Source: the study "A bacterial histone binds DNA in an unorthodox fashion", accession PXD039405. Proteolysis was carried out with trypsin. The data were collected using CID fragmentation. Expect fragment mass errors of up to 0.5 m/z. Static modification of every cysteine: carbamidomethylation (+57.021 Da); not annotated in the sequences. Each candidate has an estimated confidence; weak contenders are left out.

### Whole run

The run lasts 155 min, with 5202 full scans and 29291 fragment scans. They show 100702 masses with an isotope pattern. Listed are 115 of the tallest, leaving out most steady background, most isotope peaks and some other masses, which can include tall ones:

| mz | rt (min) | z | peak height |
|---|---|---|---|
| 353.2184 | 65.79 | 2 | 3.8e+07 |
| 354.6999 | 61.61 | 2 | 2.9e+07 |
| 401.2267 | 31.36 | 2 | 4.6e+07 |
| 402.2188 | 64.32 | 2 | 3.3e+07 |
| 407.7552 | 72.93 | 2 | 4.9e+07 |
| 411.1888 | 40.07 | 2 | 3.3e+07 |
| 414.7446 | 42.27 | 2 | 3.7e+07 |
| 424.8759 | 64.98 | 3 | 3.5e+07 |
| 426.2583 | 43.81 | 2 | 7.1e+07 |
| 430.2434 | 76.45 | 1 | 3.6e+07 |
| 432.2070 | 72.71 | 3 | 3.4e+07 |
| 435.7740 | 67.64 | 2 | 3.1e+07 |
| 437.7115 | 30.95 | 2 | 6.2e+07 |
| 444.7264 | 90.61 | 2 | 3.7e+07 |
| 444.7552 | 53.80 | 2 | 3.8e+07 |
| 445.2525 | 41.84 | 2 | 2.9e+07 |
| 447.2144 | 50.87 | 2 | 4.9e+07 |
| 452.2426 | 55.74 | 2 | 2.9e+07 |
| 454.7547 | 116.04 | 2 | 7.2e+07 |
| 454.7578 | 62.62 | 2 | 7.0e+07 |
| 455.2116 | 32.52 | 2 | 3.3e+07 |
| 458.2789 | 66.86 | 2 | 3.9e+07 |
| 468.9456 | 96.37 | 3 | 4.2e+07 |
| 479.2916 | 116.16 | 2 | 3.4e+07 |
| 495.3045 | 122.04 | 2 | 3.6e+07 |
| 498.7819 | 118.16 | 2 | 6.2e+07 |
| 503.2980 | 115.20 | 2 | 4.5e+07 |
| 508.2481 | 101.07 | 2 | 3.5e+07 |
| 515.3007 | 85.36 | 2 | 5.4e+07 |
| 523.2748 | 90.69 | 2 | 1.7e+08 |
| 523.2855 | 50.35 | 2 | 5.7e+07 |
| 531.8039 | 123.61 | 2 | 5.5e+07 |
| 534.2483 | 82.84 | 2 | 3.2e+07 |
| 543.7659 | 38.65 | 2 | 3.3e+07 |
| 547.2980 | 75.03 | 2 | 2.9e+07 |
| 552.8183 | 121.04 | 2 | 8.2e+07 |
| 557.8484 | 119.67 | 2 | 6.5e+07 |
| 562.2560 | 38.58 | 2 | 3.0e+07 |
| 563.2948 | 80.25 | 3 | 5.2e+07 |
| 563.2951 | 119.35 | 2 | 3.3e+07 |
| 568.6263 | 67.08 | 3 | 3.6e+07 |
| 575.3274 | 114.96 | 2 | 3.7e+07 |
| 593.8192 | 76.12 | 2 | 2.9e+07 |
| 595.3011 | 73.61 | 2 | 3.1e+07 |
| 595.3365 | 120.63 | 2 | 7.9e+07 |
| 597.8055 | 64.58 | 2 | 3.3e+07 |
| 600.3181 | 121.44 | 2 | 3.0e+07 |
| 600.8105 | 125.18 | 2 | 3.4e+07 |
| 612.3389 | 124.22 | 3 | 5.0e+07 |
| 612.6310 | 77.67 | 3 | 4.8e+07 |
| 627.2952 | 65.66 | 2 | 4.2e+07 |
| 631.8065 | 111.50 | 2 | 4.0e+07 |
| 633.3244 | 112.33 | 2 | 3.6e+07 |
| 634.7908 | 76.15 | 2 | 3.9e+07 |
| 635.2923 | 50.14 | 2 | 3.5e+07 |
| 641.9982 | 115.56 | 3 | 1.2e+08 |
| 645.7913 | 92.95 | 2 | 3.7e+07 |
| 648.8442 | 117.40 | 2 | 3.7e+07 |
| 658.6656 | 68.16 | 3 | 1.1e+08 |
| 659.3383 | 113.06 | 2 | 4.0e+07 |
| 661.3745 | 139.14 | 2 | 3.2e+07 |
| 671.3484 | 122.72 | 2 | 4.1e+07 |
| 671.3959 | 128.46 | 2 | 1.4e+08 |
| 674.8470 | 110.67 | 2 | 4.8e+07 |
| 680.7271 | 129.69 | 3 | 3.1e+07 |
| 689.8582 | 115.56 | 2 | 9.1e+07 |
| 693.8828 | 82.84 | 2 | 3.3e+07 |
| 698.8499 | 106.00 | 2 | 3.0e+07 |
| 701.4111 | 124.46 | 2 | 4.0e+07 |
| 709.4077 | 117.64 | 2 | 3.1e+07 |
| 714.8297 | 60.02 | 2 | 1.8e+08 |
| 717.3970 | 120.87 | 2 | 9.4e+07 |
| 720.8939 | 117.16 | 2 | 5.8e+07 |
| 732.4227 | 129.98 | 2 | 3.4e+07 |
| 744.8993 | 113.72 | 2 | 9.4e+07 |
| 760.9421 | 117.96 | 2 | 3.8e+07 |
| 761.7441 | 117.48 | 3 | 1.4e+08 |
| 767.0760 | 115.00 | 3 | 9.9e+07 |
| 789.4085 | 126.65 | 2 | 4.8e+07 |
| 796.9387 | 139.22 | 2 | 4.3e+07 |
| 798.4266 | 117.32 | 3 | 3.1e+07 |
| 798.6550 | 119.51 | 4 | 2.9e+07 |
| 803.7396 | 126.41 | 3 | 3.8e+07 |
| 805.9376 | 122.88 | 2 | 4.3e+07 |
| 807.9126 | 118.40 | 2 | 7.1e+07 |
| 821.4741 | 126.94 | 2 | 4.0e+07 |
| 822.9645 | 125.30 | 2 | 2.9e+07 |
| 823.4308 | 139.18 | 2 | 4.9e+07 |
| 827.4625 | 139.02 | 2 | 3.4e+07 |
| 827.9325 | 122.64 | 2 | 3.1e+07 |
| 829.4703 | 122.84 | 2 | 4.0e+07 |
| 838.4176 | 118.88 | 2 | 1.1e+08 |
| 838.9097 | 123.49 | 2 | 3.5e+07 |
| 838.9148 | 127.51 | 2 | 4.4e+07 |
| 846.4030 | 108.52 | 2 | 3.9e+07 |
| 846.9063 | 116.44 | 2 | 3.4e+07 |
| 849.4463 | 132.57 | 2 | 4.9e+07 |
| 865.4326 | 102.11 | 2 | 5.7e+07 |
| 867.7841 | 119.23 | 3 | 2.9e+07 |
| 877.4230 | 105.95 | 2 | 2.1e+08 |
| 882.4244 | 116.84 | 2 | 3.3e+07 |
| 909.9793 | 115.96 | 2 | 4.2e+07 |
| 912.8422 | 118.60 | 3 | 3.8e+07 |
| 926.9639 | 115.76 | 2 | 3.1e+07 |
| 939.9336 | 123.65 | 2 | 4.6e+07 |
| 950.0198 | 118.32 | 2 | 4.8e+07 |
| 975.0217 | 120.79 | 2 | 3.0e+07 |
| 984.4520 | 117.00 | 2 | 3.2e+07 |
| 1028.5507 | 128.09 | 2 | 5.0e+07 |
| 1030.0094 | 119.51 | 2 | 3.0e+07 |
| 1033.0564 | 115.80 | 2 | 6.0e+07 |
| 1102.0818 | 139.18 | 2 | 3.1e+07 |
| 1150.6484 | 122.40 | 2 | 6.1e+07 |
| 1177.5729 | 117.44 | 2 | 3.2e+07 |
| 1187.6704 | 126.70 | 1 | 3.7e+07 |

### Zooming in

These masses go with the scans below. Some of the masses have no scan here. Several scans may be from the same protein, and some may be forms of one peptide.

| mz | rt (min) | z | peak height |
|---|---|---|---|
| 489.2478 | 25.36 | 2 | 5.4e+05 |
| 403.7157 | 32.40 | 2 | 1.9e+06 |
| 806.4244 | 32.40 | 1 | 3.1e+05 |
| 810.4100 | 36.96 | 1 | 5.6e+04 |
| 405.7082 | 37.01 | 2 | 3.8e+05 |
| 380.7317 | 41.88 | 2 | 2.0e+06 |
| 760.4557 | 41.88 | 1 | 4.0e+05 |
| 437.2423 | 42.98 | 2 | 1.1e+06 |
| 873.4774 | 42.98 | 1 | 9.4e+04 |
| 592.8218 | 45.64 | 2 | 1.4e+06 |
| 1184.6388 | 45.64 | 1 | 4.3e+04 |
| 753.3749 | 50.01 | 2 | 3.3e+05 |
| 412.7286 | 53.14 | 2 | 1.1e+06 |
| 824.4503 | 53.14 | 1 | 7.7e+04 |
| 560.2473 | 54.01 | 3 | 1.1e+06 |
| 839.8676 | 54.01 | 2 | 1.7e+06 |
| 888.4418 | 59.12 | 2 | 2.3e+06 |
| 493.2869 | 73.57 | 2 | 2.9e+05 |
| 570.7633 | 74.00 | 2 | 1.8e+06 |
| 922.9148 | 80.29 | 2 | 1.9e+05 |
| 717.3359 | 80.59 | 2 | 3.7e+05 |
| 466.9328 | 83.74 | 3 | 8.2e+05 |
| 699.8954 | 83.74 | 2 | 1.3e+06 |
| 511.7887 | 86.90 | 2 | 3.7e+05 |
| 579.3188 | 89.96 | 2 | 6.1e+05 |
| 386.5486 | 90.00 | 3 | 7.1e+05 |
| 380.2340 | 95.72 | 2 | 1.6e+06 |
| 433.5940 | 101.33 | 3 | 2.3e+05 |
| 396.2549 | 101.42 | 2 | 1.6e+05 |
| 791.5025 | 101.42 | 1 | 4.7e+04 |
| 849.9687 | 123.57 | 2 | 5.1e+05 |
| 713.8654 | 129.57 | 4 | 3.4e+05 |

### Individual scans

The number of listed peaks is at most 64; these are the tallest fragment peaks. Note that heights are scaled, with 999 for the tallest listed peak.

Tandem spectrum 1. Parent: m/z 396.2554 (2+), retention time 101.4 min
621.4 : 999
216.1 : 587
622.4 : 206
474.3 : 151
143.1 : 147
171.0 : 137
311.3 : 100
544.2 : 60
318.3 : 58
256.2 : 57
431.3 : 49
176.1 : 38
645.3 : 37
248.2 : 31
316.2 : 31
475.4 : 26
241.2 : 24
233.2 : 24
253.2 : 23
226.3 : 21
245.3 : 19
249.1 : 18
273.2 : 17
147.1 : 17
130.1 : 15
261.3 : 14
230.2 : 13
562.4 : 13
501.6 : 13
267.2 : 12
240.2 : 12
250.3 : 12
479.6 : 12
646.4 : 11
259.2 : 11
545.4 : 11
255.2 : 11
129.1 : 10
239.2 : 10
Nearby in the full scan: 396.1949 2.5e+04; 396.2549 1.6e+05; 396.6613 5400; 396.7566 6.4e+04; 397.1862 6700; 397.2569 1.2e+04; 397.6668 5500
Assigned peaks: 143.1 [a2] | 171.0 [b2] | 248.2 [y2] | 311.3 [y5++] | 318.3 [b3] | 431.3 [b4] | 474.3 [y4] | 475.4 [y4 isotope] | 544.2 [b5] | 545.4 [b5 isotope] | 621.4 [y5] | 622.4 [y5 isotope] | 645.3 [b6] | 646.4 [b6 isotope]
Rank 1: GLFLITK
Posterior probability: 99%
Source protein: Transcription regulator containing cAMP-binding domain (Bd2591, Q6MK23)

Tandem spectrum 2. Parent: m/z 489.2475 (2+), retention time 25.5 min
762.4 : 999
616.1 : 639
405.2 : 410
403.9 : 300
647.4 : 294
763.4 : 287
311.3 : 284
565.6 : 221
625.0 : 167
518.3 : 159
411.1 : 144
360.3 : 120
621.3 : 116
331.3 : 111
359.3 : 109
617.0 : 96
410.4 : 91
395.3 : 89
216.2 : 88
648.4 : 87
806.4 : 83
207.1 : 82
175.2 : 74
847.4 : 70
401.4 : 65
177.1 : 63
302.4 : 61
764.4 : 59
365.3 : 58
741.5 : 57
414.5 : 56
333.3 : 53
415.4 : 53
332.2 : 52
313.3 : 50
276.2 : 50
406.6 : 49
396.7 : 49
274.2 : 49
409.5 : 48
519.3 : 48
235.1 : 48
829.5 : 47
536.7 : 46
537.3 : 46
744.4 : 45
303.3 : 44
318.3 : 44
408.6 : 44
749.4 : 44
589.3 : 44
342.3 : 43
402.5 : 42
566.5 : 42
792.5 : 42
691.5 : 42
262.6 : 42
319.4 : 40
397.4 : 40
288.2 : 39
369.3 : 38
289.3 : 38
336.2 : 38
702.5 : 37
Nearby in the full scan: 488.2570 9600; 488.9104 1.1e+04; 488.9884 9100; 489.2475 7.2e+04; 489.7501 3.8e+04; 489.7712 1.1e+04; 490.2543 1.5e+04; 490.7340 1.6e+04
Assigned peaks: 175.2 [y1] | 216.2 [b2] | 276.2 [y2] | 313.3 [b3-H2O] | 331.3 [b3] | 518.3 [y4] | 519.3 [y4 isotope] | 589.3 [b5] | 647.4 [y5] | 648.4 [y5 isotope] | 702.5 [b6] | 744.4 [y6-H2O] | 762.4 [y6] | 763.4 [y6 isotope]
Rank 1: SKDEELTR
Posterior probability: 99%
Source protein: Uncharacterized protein (Bd0746, Q6MPU5)

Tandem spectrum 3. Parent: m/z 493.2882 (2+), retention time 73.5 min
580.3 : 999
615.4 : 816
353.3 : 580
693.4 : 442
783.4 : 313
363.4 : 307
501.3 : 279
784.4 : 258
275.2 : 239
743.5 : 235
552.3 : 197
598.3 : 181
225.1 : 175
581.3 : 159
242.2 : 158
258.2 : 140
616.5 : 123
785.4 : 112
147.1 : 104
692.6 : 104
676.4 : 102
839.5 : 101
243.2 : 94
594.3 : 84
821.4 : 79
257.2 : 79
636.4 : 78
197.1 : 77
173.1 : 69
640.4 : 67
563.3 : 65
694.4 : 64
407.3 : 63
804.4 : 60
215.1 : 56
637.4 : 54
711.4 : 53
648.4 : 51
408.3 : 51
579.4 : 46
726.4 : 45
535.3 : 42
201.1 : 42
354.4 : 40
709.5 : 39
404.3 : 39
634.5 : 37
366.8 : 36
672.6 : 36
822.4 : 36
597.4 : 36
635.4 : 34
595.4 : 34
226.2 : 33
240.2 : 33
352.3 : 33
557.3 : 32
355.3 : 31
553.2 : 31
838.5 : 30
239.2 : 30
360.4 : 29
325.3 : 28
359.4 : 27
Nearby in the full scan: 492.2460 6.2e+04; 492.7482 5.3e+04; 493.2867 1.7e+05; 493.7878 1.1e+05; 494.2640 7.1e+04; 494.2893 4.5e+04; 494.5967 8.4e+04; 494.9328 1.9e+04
Assigned peaks: 147.1 [y1] | 215.1 [a2] | 225.1 [b2-H2O] | 243.2 [b2] | 257.2 [y2-H2O] | 258.2 [y2-NH3] | 275.2 [y2] | 353.3 [b3-H2O] | 354.4 [b3-H2O isotope] | 501.3 [y4] | 580.3 [b5-H2O] | 597.4 [y5-H2O] | 598.3 [b5] | 615.4 [y5] | 616.5 [y5 isotope] | 693.4 [b6-H2O] | 711.4 [b6] | 726.4 [y6-NH3] | 743.5 [y6] | 821.4 [b7-H2O] | 839.5 [b7]
Rank 1: ELQNILQK
Posterior probability: 95%
Source protein: Transcription regulator containing cAMP-binding domain (Bd2591, Q6MK23)

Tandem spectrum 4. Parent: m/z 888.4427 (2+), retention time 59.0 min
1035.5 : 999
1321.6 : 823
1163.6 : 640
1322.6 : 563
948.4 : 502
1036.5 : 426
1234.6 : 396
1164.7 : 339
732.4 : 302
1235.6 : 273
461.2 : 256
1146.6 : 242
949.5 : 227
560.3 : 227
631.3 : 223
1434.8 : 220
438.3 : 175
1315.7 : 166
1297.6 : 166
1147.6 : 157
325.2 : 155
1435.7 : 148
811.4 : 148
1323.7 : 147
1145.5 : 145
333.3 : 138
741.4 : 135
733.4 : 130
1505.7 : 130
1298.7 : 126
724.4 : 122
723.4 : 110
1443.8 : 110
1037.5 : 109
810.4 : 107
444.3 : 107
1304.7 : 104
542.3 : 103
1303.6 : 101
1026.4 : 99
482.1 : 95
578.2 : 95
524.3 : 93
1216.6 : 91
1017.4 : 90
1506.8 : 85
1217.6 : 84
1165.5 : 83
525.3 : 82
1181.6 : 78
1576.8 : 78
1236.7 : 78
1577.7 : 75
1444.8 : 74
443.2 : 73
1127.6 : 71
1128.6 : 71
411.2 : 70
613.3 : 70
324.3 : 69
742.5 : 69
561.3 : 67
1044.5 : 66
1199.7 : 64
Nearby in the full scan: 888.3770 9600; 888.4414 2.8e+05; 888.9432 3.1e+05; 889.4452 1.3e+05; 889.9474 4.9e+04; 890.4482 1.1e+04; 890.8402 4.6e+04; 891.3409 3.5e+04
Assigned peaks: 324.3 [b4-H2O] | 325.2 [b4-NH3] | 333.3 [y3] | 438.3 [b5-NH3] | 443.2 [y4-H2O] | 444.3 [y4-NH3] | 461.2 [y4] | 524.3 [b6-H2O] | 542.3 [b6] | 560.3 [y5] | 561.3 [y5 isotope] | 631.3 [y6] | 723.4 [b8-H2O] | 724.4 [b8-NH3] | 732.4 [y7] | 733.4 [y7 isotope] | 741.4 [b8] | 742.5 [b8 isotope] | 810.4 [b9-H2O] | 811.4 [b9-NH3] | 948.4 [y9] | 949.5 [y9 isotope] | 1017.4 [y10-H2O] | 1026.4 [b11-H2O] | 1035.5 [y10] | 1036.5 [y10 isotope] | 1044.5 [b11] | 1127.6 [b12-H2O] | 1145.5 [b12] | 1146.6 [y11-NH3] | 1147.6 [y11-NH3 isotope] | 1163.6 [y11] | 1164.7 [y11 isotope] | 1199.7 [b13-NH3] | 1216.6 [b13] | 1217.6 [b13 isotope] | 1234.6 [y12] | 1235.6 [y12 isotope] | 1297.6 [b14-H2O] | 1298.7 [b14-H2O isotope] | 1303.6 [y13-H2O] | 1304.7 [y13-NH3] | 1315.7 [b14] | 1321.6 [y13] | 1322.6 [y13 isotope] | 1434.8 [y14] | 1435.7 [y14 isotope] | 1443.8 [b15] | 1444.8 [b15 isotope] | 1505.7 [y15] | 1506.8 [y15 isotope] | 1576.8 [y16] | 1577.7 [y16 isotope]
Rank 1: QAAALSAQSSETAVQGEK
Posterior probability: 99%
Source protein: Methyl-accepting chemotaxis protein (mcp, Q6MNZ1)

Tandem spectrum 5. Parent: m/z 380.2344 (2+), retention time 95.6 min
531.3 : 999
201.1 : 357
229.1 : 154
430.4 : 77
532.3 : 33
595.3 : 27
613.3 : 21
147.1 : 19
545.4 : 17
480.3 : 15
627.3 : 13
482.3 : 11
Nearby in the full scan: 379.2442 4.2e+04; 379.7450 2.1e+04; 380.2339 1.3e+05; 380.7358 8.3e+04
Assigned peaks: 147.1 [y1] | 201.1 [a2] | 229.1 [b2] | 430.4 [y4] | 482.3 [b5-H2O] | 531.3 [y5] | 532.3 [y5 isotope] | 595.3 [b6-H2O] | 613.3 [b6]
Rank 1: DITGLIK
Posterior probability: 80%
Source protein: Methyl-accepting chemotaxis protein (mcp, Q6MNZ1), if the peptide is right

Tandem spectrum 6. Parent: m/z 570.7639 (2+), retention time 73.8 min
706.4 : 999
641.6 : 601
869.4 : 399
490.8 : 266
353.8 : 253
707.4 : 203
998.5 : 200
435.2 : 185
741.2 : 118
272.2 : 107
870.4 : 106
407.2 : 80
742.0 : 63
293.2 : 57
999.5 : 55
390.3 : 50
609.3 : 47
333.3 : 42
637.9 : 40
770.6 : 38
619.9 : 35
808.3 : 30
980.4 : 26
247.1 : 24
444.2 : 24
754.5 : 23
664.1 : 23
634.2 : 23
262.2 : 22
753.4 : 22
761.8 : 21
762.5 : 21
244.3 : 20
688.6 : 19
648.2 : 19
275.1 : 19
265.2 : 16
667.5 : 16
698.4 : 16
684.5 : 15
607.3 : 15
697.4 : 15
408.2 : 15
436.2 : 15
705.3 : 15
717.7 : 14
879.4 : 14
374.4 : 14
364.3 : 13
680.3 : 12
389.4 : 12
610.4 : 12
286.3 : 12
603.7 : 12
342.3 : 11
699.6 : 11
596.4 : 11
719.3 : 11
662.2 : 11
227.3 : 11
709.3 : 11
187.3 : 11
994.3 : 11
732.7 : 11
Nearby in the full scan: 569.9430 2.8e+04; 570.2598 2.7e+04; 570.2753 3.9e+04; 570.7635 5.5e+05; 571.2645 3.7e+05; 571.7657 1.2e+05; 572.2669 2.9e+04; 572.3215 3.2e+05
Assigned peaks: 262.2 [y2] | 272.2 [b3] | 333.3 [y3] | 353.8 [y6++] | 407.2 [a4] | 435.2 [b4] | 436.2 [b4 isotope] | 444.2 [y4-H2O] | 490.8 [y8-H2O++] | 609.3 [y5] | 610.4 [y5 isotope] | 706.4 [y6] | 707.4 [y6 isotope] | 808.3 [b7] | 869.4 [y7] | 870.4 [y7 isotope] | 980.4 [y8-H2O] | 998.5 [y8] | 999.5 [y8 isotope]
Rank 1: AAEYPFEADK
Posterior probability: 99%
Source protein: Methyl-accepting chemotaxis protein (mcp, Q6MNZ1)

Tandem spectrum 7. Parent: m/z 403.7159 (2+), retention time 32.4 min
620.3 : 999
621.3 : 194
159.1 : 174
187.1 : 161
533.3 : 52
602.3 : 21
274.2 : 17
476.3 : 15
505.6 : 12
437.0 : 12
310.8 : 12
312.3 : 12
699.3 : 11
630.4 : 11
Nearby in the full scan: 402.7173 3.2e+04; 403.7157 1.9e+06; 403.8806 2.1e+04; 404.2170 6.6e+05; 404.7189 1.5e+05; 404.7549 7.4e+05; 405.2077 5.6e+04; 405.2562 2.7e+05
Assigned peaks: 159.1 [a2] | 187.1 [b2] | 274.2 [b3] | 533.3 [y5] | 602.3 [y6-H2O] | 620.3 [y6] | 621.3 [y6 isotope]
Rank 1: SVSGLSEK
Posterior probability: 90%
Source protein: Methyl-accepting chemotaxis protein (mcp, Q6MNZ1)

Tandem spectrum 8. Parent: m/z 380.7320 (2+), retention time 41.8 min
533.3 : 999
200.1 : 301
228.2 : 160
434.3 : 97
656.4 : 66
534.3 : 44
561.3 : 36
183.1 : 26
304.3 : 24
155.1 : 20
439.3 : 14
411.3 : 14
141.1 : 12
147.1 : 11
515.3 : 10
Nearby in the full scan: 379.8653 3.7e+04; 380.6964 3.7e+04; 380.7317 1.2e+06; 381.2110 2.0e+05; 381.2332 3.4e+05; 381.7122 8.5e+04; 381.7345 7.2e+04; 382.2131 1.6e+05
Assigned peaks: 147.1 [y1] | 200.1 [a2] | 228.2 [b2] | 411.3 [b4-NH3] | 434.3 [y4] | 533.3 [y5] | 534.3 [y5 isotope]
Rank 1: NIVTSVK
Posterior probability: 99%
Source protein: Methyl-accepting chemotaxis protein (mcp, Q6MNZ1)

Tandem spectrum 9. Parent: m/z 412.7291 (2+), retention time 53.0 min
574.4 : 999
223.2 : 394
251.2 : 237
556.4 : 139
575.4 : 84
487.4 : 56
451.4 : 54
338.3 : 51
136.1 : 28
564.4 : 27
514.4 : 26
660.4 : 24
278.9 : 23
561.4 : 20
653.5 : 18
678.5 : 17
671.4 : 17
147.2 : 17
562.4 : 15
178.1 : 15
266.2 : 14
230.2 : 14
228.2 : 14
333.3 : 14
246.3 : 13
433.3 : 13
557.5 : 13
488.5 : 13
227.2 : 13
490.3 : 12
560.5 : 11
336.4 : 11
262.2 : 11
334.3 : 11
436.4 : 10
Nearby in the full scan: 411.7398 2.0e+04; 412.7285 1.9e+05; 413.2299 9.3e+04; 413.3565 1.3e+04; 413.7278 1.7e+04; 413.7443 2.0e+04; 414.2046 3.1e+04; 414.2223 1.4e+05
Assigned peaks: 136.1 [immonium Y] | 223.2 [a2] | 251.2 [b2] | 278.9 [y5-H2O++] | 338.3 [b3] | 451.4 [b4] | 487.4 [y4] | 488.5 [y4 isotope] | 556.4 [y5-H2O] | 574.4 [y5] | 575.4 [y5 isotope] | 660.4 [b6-H2O]
Rank 1: SYSIQVK
Posterior probability: 98%
Source protein: Methyl-accepting chemotaxis protein (mcp, Q6MNZ1)

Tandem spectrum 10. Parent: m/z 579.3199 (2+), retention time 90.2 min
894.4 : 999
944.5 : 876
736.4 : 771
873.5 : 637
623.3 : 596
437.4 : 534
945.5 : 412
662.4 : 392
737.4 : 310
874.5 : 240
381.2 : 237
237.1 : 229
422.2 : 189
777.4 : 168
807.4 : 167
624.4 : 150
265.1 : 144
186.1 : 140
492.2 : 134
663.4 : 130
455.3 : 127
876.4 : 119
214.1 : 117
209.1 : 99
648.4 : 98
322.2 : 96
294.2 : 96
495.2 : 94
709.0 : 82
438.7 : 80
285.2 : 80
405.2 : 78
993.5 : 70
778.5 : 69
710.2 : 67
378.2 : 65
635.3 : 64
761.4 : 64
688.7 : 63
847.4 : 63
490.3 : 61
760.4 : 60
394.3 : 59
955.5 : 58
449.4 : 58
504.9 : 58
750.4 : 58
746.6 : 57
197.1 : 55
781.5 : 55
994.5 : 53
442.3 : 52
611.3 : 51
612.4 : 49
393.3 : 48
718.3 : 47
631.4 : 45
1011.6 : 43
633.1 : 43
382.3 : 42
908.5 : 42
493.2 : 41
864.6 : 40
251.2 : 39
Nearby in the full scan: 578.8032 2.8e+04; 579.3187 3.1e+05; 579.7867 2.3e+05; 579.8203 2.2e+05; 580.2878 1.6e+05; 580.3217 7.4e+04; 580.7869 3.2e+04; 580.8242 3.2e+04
Assigned peaks: 186.1 [a2] | 197.1 [b2-NH3] | 214.1 [b2] | 285.2 [b3] | 294.2 [y2] | 381.2 [y3] | 382.3 [y3 isotope] | 394.3 [a4] | 405.2 [b4-NH3] | 422.2 [b4] | 437.4 [y7++] | 492.2 [y4-H2O] | 623.3 [y5] | 624.4 [y5 isotope] | 631.4 [b6-NH3] | 648.4 [b6] | 718.3 [y6-H2O] | 736.4 [y6] | 737.4 [y6 isotope] | 760.4 [b7-NH3] | 777.4 [b7] | 778.5 [b7 isotope] | 847.4 [b8-NH3] | 864.6 [b8] | 873.5 [y7] | 874.5 [y7 isotope] | 944.5 [y8] | 945.5 [y8 isotope] | 993.5 [b9-H2O] | 1011.6 [b9]
Rank 1: NVAHILESFK
Posterior probability: 99%
Source protein: Methyl-accepting chemotaxis protein (mcp, Q6MNZ1)

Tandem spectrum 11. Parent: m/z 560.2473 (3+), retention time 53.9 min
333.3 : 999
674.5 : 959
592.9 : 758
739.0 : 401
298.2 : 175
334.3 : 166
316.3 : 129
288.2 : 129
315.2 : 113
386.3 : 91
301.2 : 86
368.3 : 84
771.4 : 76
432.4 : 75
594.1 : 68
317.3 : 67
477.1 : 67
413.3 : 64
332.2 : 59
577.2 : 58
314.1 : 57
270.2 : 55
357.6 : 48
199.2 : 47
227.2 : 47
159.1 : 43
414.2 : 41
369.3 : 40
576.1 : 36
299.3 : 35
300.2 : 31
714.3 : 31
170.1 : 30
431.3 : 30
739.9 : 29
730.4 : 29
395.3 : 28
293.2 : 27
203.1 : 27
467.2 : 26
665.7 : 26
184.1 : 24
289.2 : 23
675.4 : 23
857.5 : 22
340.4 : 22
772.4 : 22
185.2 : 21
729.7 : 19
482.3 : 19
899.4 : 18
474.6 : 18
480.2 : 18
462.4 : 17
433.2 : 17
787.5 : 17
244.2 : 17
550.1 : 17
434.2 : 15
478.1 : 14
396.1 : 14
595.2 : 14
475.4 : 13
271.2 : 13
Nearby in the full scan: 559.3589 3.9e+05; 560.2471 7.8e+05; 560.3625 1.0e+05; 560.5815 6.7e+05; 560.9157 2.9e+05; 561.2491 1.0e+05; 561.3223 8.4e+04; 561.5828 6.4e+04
Assigned peaks: 203.1 [b2] | 314.1 [b3-H2O] | 315.2 [y3-H2O] | 316.3 [y3-NH3] | 332.2 [b3] | 333.3 [y3] | 386.3 [y7++] | 467.2 [a4] | 592.9 [y11++] | 674.5 [y12++] | 714.3 [y6] | 739.0 [y13++] | 771.4 [y7] | 772.4 [y7 isotope] | 899.4 [y8]
Rank 1: DSEYVSVQGHDETGR
Posterior probability: 99%
Source protein: Methyl-accepting chemotaxis protein (mcp, Q6MNZ1)

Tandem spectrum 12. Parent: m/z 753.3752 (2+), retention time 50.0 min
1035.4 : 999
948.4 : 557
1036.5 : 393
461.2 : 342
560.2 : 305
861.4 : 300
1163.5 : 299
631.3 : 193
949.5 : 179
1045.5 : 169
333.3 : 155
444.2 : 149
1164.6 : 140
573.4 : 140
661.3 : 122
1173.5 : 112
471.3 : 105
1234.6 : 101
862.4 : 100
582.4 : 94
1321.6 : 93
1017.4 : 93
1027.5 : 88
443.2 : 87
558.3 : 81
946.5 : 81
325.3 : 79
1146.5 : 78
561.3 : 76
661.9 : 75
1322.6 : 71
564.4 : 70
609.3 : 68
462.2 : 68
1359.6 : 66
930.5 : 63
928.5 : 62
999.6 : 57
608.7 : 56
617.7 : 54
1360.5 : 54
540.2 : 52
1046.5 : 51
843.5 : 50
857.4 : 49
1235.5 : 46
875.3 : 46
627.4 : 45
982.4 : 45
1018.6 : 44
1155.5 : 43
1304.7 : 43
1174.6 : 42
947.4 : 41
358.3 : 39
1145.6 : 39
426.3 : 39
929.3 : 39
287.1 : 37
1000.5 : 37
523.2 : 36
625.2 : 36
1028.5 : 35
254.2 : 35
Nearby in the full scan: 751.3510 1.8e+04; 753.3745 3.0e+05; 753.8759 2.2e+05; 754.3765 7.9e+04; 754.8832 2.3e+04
Against scan 4, the neutral mass is about 270.13 Da lighter. The peaks in common include scan 4's y4, y5, y6, y9, y10, y11, y12 and y13. Shifted by that mass: that scan's b8 to 471.3 (b5 here), b12 to 875.3 (b9 here), b13 to 946.5 (b10 here), b14 to 1045.5 (b11 here), b15 to 1173.5 (b12 here).
Assigned peaks: 254.2 [b3-H2O] | 333.3 [y3] | 443.2 [a5 or y4-H2O] | 444.2 [y4-NH3] | 461.2 [y4] | 462.2 [y4 isotope] | 471.3 [b5] | 540.2 [b6-H2O] | 558.3 [b6] | 560.2 [y5] | 561.3 [y5 isotope] | 573.4 [y11-H2O++] | 582.4 [y11++] | 617.7 [y12++] | 627.4 [b7-H2O] | 631.3 [y6] | 661.3 [y13++] | 843.5 [y8-H2O] | 857.4 [b9-H2O] | 861.4 [y8] | 862.4 [y8 isotope] | 875.3 [b9] | 928.5 [b10-H2O] | 930.5 [y9-H2O] | 946.5 [b10] | 947.4 [b10 isotope] | 948.4 [y9] | 949.5 [y9 isotope] | 1017.4 [y10-H2O] | 1027.5 [b11-H2O] | 1035.4 [y10] | 1036.5 [y10 isotope] | 1045.5 [b11] | 1046.5 [b11 isotope] | 1146.5 [y11-NH3] | 1155.5 [b12-H2O] | 1163.5 [y11] | 1164.6 [y11 isotope] | 1173.5 [b12] | 1174.6 [b12 isotope] | 1234.6 [y12] | 1235.5 [y12 isotope] | 1304.7 [y13-NH3] | 1321.6 [y13] | 1322.6 [y13 isotope] | 1359.6 [b14] | 1360.5 [b14 isotope]
Rank 1: ALSAQSSETAVQGEK
Posterior probability: 99%
Source protein: Methyl-accepting chemotaxis protein (mcp, Q6MNZ1)

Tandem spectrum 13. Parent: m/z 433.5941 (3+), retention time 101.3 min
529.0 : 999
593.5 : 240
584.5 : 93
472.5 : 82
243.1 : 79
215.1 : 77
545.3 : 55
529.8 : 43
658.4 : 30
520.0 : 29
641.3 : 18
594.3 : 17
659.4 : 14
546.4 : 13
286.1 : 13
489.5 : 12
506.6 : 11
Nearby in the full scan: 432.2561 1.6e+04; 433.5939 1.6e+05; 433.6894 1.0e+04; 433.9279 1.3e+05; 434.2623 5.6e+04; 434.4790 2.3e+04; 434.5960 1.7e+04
Assigned peaks: 215.1 [a2] | 243.1 [b2] | 472.5 [y7++] | 520.0 [y8-H2O++] | 529.0 [y8++] | 545.3 [y4] | 546.4 [y4 isotope] | 584.5 [y9-H2O++] | 593.5 [y9++] | 641.3 [b5] | 658.4 [y5] | 659.4 [y5 isotope]
Rank 1: IELERLLKER
Posterior probability: 90%
Source protein: RecBCD enzyme subunit RecD (recD, A0AAQ1SNL8, Leptospira interrogans)

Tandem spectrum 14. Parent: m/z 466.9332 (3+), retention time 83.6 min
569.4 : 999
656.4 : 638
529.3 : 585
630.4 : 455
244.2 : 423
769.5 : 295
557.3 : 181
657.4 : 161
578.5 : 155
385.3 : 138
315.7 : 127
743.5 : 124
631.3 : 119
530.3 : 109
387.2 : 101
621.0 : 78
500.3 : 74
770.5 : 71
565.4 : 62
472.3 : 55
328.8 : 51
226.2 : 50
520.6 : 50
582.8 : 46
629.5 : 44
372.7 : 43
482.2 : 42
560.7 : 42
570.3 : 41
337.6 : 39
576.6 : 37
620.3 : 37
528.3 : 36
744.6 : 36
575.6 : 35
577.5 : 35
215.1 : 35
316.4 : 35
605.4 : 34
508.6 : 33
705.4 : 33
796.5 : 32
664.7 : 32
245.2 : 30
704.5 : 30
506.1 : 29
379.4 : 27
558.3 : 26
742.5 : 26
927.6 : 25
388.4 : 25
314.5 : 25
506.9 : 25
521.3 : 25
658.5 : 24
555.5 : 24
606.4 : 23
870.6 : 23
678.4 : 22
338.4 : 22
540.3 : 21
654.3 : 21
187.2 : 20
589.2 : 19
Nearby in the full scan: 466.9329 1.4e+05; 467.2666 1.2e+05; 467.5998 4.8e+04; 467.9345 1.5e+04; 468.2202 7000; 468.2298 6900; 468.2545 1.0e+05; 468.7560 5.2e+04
Assigned peaks: 244.2 [y2] | 315.7 [y6++] | 328.8 [b6++] | 385.3 [b7++] | 472.3 [y4] | 529.3 [y5] | 530.3 [y5 isotope] | 557.3 [b5] | 558.3 [b5 isotope] | 569.4 [b11-H2O++] | 578.5 [b11++] | 630.4 [y6] | 631.3 [y6 isotope] | 656.4 [b6] | 657.4 [b6 isotope] | 743.5 [y7] | 744.6 [y7 isotope] | 769.5 [b7] | 770.5 [b7 isotope] | 870.6 [b8] | 927.6 [b9]
Rank 1: KGEELVITGIDPK
Posterior probability: 99%
Source protein: Methyl-accepting chemotaxis protein (mcp, Q6MNZ1)

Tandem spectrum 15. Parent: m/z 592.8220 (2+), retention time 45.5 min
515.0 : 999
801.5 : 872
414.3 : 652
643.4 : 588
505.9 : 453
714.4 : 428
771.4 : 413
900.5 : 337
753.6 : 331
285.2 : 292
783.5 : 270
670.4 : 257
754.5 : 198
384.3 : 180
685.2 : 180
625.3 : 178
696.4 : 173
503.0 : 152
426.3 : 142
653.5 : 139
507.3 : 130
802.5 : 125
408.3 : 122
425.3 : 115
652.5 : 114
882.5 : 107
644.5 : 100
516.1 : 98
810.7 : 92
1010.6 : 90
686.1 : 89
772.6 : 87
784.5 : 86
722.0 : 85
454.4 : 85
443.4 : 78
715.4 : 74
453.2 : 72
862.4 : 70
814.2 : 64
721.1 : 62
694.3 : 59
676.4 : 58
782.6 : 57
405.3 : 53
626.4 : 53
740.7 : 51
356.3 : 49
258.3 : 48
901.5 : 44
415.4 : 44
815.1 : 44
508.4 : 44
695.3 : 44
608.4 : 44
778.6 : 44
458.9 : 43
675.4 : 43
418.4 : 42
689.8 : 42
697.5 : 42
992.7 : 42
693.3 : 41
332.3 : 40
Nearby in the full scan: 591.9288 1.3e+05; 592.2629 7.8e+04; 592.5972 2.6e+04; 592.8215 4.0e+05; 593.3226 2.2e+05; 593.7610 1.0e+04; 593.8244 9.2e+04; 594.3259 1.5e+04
Assigned peaks: 285.2 [b3] | 356.3 [a4] | 384.3 [b4] | 414.3 [y4] | 415.4 [y4 isotope] | 443.4 [a5] | 453.2 [b5-H2O] | 454.4 [b5-NH3] | 515.0 [y10++] | 643.4 [y6] | 644.5 [y6 isotope] | 670.4 [b7] | 696.4 [y7-H2O] | 697.5 [y7-H2O isotope] | 714.4 [y7] | 715.4 [y7 isotope] | 771.4 [b8] | 772.6 [b8 isotope] | 783.5 [y8-H2O] | 784.5 [y8-H2O isotope] | 801.5 [y8] | 802.5 [y8 isotope] | 900.5 [y9] | 901.5 [y9 isotope] | 1010.6 [b11]
Rank 1: GVQVSAQTPAAR
Posterior probability: 99%
Source protein: Methyl-accepting chemotaxis protein (mcp, Q6MNZ1)

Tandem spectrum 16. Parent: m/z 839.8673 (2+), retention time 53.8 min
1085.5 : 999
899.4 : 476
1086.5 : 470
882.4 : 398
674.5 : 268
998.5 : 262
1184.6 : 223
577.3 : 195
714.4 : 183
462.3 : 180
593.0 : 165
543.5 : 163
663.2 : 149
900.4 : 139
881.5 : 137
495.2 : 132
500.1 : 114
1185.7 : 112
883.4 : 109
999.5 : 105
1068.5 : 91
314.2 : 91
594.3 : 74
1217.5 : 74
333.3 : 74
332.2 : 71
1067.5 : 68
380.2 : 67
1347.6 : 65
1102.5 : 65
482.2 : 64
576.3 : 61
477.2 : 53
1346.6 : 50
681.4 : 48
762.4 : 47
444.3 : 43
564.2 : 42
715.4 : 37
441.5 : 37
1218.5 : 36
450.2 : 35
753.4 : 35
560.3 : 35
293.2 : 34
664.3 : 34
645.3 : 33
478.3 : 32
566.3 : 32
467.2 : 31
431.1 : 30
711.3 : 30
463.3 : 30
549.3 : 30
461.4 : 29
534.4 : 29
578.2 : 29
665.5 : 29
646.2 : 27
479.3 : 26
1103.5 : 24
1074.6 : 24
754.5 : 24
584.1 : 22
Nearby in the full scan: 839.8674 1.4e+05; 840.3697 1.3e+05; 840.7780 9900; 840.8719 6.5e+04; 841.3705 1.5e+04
Same neutral mass as scan 11, at another charge and at about the same time. The peaks in common include that scan's b3, y3, y6, y8, y11++ and y12++.
Assigned peaks: 314.2 [b3-H2O] | 332.2 [b3] | 333.3 [y3] | 444.3 [y4-H2O] | 450.2 [y8++] | 462.3 [y4] | 463.3 [y4 isotope] | 467.2 [a4] | 477.2 [b4-H2O] | 495.2 [b4] | 500.1 [y9++] | 543.5 [y10++] | 560.3 [y5-NH3] | 566.3 [a5] | 576.3 [b5-H2O] | 577.3 [y5] | 578.2 [y5 isotope] | 593.0 [y11++] | 594.3 [b5] | 663.2 [b6-H2O] | 674.5 [y12++] | 681.4 [b6] | 714.4 [y6] | 715.4 [y6 isotope] | 753.4 [y7-H2O] | 762.4 [b7-H2O] | 881.5 [y8-H2O] | 882.4 [y8-NH3] | 883.4 [y8-NH3 isotope] | 899.4 [y8] | 900.4 [y8 isotope] | 998.5 [y9] | 999.5 [y9 isotope] | 1067.5 [y10-H2O] | 1068.5 [y10-NH3] | 1074.6 [a10] | 1085.5 [y10] | 1086.5 [y10 isotope] | 1102.5 [b10] | 1103.5 [b10 isotope] | 1184.6 [y11] | 1185.7 [y11 isotope] | 1217.5 [b11] | 1218.5 [b11 isotope] | 1346.6 [b12] | 1347.6 [y12]
Rank 1: DSEYVSVQGHDETGR
Posterior probability: 99%
Source protein: Methyl-accepting chemotaxis protein (mcp, Q6MNZ1)

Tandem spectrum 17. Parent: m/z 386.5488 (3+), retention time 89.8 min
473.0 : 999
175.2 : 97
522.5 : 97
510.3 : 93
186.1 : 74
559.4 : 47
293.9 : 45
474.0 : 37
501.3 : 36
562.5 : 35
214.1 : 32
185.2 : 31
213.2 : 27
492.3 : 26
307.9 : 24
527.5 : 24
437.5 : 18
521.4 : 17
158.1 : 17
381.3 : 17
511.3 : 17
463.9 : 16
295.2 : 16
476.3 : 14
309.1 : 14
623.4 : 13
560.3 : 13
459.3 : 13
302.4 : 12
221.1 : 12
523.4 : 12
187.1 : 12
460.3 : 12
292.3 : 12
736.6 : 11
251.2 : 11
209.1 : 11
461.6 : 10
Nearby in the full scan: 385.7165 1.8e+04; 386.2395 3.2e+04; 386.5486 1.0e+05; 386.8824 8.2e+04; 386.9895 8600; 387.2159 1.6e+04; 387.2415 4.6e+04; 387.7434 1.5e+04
Assigned peaks: 186.1 [a2] | 214.1 [b2] | 473.0 [y8++] | 492.3 [y4-H2O] | 510.3 [y4] | 511.3 [y4 isotope] | 522.5 [y9++]
Rank 1: NVAHILESFK
Posterior probability: 99%
Source protein: Methyl-accepting chemotaxis protein (mcp, Q6MNZ1)

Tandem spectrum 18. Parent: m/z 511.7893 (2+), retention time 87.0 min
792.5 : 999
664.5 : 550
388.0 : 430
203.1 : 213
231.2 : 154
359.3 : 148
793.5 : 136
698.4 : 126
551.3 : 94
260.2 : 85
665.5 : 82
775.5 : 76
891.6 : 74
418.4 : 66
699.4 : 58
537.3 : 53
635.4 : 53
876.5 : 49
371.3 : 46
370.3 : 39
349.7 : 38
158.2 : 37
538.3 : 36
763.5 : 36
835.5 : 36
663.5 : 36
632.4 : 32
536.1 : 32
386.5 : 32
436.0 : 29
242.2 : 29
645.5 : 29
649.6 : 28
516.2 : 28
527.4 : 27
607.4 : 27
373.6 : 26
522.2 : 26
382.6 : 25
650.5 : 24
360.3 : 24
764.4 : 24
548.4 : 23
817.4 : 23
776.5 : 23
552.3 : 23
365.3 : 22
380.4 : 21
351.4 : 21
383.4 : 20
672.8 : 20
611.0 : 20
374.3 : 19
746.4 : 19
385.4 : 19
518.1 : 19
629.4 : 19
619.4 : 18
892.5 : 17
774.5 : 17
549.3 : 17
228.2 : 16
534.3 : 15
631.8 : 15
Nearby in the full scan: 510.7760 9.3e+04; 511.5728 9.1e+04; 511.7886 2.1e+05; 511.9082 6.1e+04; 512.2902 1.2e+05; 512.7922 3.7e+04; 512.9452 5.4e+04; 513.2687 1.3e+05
Assigned peaks: 203.1 [a2] | 231.2 [b2] | 242.2 [y2-H2O] | 260.2 [y2] | 359.3 [b3] | 360.3 [b3 isotope] | 370.3 [y3-H2O] | 371.3 [y3-NH3] | 607.4 [a5] | 635.4 [b5] | 664.5 [y5] | 665.5 [y5 isotope] | 763.5 [b6] | 775.5 [y6-NH3] | 776.5 [y6-NH3 isotope] | 792.5 [y6] | 793.5 [y6 isotope] | 876.5 [b7] | 891.6 [y7] | 892.5 [y7 isotope]
Rank 1: MVQYLQIK
Posterior probability: 99%
Source protein: Uncharacterized protein (Bd0746, Q6MPU5)

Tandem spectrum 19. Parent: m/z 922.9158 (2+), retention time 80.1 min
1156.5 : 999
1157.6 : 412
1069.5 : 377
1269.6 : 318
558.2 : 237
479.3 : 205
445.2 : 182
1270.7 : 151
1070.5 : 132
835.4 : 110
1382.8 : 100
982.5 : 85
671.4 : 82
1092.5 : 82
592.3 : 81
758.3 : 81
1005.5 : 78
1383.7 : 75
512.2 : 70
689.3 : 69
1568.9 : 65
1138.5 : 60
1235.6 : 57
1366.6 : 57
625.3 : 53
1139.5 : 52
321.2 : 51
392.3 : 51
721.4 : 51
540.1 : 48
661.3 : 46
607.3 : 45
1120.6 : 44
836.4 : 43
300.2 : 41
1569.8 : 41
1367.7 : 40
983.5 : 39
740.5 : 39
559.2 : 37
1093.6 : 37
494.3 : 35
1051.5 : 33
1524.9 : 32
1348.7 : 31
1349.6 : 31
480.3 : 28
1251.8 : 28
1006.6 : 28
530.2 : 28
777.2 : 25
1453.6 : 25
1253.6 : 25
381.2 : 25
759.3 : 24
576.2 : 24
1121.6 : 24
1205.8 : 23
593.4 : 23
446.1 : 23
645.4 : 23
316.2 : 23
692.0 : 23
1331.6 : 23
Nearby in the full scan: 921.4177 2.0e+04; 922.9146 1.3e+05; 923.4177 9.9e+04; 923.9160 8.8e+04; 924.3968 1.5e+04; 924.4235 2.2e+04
Assigned peaks: 316.2 [b3-H2O] | 321.2 [y3] | 392.3 [y4] | 445.2 [b4-H2O] | 479.3 [y5] | 480.3 [y5 isotope] | 558.2 [b5-H2O] | 576.2 [b5] | 592.3 [y6] | 593.4 [y6 isotope] | 661.3 [a6] | 671.4 [b6-H2O] | 689.3 [b6] | 692.0 [y13++] | 721.4 [y7] | 758.3 [b7-H2O] | 835.4 [y8] | 836.4 [y8 isotope] | 982.5 [y9] | 983.5 [y9 isotope] | 1051.5 [y10-H2O] | 1069.5 [y10] | 1070.5 [y10 isotope] | 1138.5 [y11-H2O] | 1156.5 [y11] | 1157.6 [y11 isotope] | 1235.6 [b11-H2O] | 1253.6 [b11] | 1269.6 [y12] | 1270.7 [y12 isotope] | 1348.7 [b12-H2O] | 1366.6 [b12] | 1367.7 [b12 isotope] | 1382.8 [y13] | 1383.7 [y13 isotope] | 1453.6 [b13] | 1568.9 [y15] | 1569.8 [y15 isotope]
Rank 1: EM[Oxidation]GELLSSM[Oxidation]NEISASSK
Posterior probability: 99%
Source protein: Methyl-accepting chemotaxis protein (mcp, Q6MNZ1)

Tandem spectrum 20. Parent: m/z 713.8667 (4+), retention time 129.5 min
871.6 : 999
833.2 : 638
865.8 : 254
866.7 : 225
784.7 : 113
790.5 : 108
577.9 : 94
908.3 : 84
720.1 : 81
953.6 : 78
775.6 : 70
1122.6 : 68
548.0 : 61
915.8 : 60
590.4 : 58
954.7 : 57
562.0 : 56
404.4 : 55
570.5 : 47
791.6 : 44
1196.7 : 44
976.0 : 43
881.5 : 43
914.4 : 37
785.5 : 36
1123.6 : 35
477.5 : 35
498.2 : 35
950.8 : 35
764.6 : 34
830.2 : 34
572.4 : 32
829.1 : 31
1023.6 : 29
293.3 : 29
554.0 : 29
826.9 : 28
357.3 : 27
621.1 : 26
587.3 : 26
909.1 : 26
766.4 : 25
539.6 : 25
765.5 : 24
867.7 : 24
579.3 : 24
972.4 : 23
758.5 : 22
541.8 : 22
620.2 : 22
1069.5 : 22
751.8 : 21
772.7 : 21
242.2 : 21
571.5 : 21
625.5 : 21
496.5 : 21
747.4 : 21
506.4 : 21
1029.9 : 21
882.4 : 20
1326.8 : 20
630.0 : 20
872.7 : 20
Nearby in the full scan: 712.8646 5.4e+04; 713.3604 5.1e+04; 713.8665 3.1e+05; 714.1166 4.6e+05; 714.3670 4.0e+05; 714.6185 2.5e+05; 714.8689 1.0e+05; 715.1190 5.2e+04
Assigned peaks: -
Rank 1: unidentified

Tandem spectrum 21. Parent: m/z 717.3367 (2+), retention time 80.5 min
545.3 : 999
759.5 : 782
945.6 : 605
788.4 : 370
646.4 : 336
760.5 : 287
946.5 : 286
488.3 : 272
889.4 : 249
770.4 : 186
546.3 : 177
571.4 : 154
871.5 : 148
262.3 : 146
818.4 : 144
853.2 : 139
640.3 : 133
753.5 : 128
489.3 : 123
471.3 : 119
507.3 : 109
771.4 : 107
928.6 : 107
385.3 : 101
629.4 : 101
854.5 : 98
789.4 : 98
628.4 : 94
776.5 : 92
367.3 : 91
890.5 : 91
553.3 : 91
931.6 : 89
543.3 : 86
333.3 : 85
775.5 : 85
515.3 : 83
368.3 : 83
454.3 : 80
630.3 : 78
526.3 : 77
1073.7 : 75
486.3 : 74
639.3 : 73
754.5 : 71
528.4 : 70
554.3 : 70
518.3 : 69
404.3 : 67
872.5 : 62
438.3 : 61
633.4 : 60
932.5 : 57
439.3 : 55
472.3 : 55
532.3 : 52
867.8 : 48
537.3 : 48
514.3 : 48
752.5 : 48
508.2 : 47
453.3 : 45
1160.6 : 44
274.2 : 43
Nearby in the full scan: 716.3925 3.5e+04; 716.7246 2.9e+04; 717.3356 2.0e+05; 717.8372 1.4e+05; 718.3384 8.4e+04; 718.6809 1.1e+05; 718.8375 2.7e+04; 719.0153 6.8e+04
Assigned peaks: 262.3 [y2] | 274.2 [b3] | 471.3 [b5-H2O or y4-NH3] | 488.3 [y4] | 489.3 [b5] | 537.3 [y9++] | 545.3 [y5] | 546.3 [y5 isotope] | 629.4 [y6-NH3] | 646.4 [y6] | 759.5 [y7] | 760.5 [y7 isotope] | 770.4 [b7-H2O] | 788.4 [b7] | 789.4 [b7 isotope] | 871.5 [b8-H2O] | 889.4 [b8] | 890.5 [b8 isotope] | 928.6 [y8-NH3 or b9-H2O] | 945.6 [y8] | 946.5 [b9] | 1073.7 [y9] | 1160.6 [y10]
Rank 1: SGESQWITGPESR
Posterior probability: 99%
Source protein: Riboflavin biosynthesis protein RibD (ribD, Q6MHJ9)

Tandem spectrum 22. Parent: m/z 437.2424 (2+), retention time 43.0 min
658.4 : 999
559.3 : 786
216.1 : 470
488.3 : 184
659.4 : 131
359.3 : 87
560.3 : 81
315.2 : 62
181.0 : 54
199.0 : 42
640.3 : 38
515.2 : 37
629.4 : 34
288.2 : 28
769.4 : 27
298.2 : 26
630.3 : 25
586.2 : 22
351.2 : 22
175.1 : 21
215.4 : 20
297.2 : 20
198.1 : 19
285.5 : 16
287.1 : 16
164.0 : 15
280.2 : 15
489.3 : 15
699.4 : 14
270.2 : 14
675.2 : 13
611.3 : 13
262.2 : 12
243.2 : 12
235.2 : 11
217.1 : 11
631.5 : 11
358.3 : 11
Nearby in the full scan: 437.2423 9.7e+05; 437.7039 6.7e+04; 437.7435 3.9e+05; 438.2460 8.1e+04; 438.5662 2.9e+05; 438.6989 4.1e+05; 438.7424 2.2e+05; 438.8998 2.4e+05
Assigned peaks: 175.1 [y1] | 199.0 [b2-NH3] | 216.1 [b2] | 288.2 [y2] | 298.2 [b3-NH3] | 315.2 [b3] | 359.3 [y3] | 488.3 [y4] | 489.3 [y4 isotope] | 515.2 [b5] | 559.3 [y5] | 560.3 [y5 isotope] | 586.2 [b6] | 640.3 [y6-H2O] | 658.4 [y6] | 659.4 [y6 isotope] | 699.4 [b7] | 769.4 [y7-NH3]
Rank 1: SQVAEALR
Posterior probability: 99%
Source protein: Methyl-accepting chemotaxis protein (mcp, Q6MNZ1)

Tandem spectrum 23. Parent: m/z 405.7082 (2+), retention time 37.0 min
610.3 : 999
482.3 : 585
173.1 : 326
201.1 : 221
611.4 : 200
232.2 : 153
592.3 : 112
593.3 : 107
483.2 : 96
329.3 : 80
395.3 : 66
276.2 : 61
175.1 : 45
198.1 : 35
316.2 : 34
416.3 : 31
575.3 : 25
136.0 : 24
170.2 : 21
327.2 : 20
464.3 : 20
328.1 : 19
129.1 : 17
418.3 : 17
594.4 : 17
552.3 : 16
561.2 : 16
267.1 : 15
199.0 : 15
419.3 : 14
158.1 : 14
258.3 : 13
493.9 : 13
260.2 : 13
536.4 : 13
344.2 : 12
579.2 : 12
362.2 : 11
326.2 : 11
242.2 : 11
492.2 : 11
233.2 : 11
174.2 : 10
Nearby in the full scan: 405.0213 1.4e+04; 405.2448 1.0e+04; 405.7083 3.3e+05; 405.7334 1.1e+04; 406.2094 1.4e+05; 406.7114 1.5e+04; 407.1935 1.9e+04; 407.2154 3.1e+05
Assigned peaks: 136.0 [immonium Y] | 173.1 [a2] | 175.1 [y1] | 201.1 [b2] | 232.2 [y2] | 329.3 [b3] | 395.3 [y3] | 416.3 [b4] | 482.3 [y4] | 483.2 [y4 isotope] | 592.3 [y5-H2O] | 610.3 [y5] | 611.4 [y5 isotope]
Rank 1: SLQSYGR
Posterior probability: 99%
Source protein: Uncharacterized protein (Bd0746, Q6MPU5)

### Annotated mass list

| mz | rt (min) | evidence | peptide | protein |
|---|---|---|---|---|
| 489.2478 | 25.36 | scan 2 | SKDEELTR | Uncharacterized protein (Q6MPU5) |
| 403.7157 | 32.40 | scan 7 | SVSGLSEK | mcp |
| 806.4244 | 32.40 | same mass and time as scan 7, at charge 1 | SVSGLSEK | mcp |
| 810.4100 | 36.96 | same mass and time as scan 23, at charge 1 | SLQSYGR | Uncharacterized protein (Q6MPU5) |
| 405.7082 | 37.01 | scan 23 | SLQSYGR | Uncharacterized protein (Q6MPU5) |
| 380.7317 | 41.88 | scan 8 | NIVTSVK | mcp |
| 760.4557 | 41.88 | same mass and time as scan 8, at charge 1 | NIVTSVK | mcp |
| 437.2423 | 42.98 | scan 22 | SQVAEALR | mcp |
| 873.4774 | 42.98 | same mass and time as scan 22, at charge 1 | SQVAEALR | mcp |
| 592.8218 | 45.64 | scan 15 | GVQVSAQTPAAR | mcp |
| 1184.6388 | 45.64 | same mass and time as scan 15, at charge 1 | GVQVSAQTPAAR | mcp |
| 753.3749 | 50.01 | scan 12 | ALSAQSSETAVQGEK | mcp |
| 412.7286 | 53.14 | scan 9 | SYSIQVK | mcp |
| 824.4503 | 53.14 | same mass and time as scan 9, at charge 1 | SYSIQVK | mcp |
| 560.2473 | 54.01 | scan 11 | DSEYVSVQGHDETGR | mcp |
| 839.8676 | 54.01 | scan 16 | DSEYVSVQGHDETGR | mcp |
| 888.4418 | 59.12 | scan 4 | QAAALSAQSSETAVQGEK | mcp |
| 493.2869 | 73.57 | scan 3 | ELQNILQK | Transcription regulator containing cAMP-binding domain (Q6MK23) |
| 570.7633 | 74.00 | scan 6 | AAEYPFEADK | mcp |
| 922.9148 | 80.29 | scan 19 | EM[Oxidation]GELLSSM[Oxidation]NEISASSK | mcp |
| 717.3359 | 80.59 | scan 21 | SGESQWITGPESR | ribD |
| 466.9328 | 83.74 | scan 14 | KGEELVITGIDPK | mcp |
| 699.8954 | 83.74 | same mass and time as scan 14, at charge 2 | KGEELVITGIDPK | mcp |
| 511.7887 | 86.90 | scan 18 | MVQYLQIK | Uncharacterized protein (Q6MPU5) |
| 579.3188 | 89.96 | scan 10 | NVAHILESFK | mcp |
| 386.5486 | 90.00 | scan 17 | NVAHILESFK | mcp |
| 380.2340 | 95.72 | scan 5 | DITGLIK (uncertain) | mcp, if the peptide is right |
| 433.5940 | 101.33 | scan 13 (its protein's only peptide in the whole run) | IELERLLKER | recD (rests on one peptide) |
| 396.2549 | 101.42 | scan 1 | GLFLITK | Transcription regulator containing cAMP-binding domain (Q6MK23) |
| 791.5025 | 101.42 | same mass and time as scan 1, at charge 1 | GLFLITK | Transcription regulator containing cAMP-binding domain (Q6MK23) |
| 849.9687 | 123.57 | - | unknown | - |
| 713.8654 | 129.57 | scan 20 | unknown | - |

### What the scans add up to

- Scans 1 and 3: 2 peptides of Transcription regulator containing cAMP-binding domain (Bd2591, Q6MK23). These scans cover residues 47-53 and 109-116 of its 214 residues.
- Scans 2, 18 and 23: 3 peptides of Uncharacterized protein (Bd0746, Q6MPU5). These scans cover residues 85-92, 96-102 and 120-127 of its 161 residues.
- Scans 4, 6, 7, 8, 9, 10, 11, 12, 14, 15, 16, 17, 19 and 22: 12 peptides of Methyl-accepting chemotaxis protein (mcp, Q6MNZ1). These scans cover residues 4-10, 70-79, 87-94, 119-133, 250-259, 266-278, 346-353, 409-443, 528-534 and 608-619 of its 634 residues. Scan 5 may belong here too.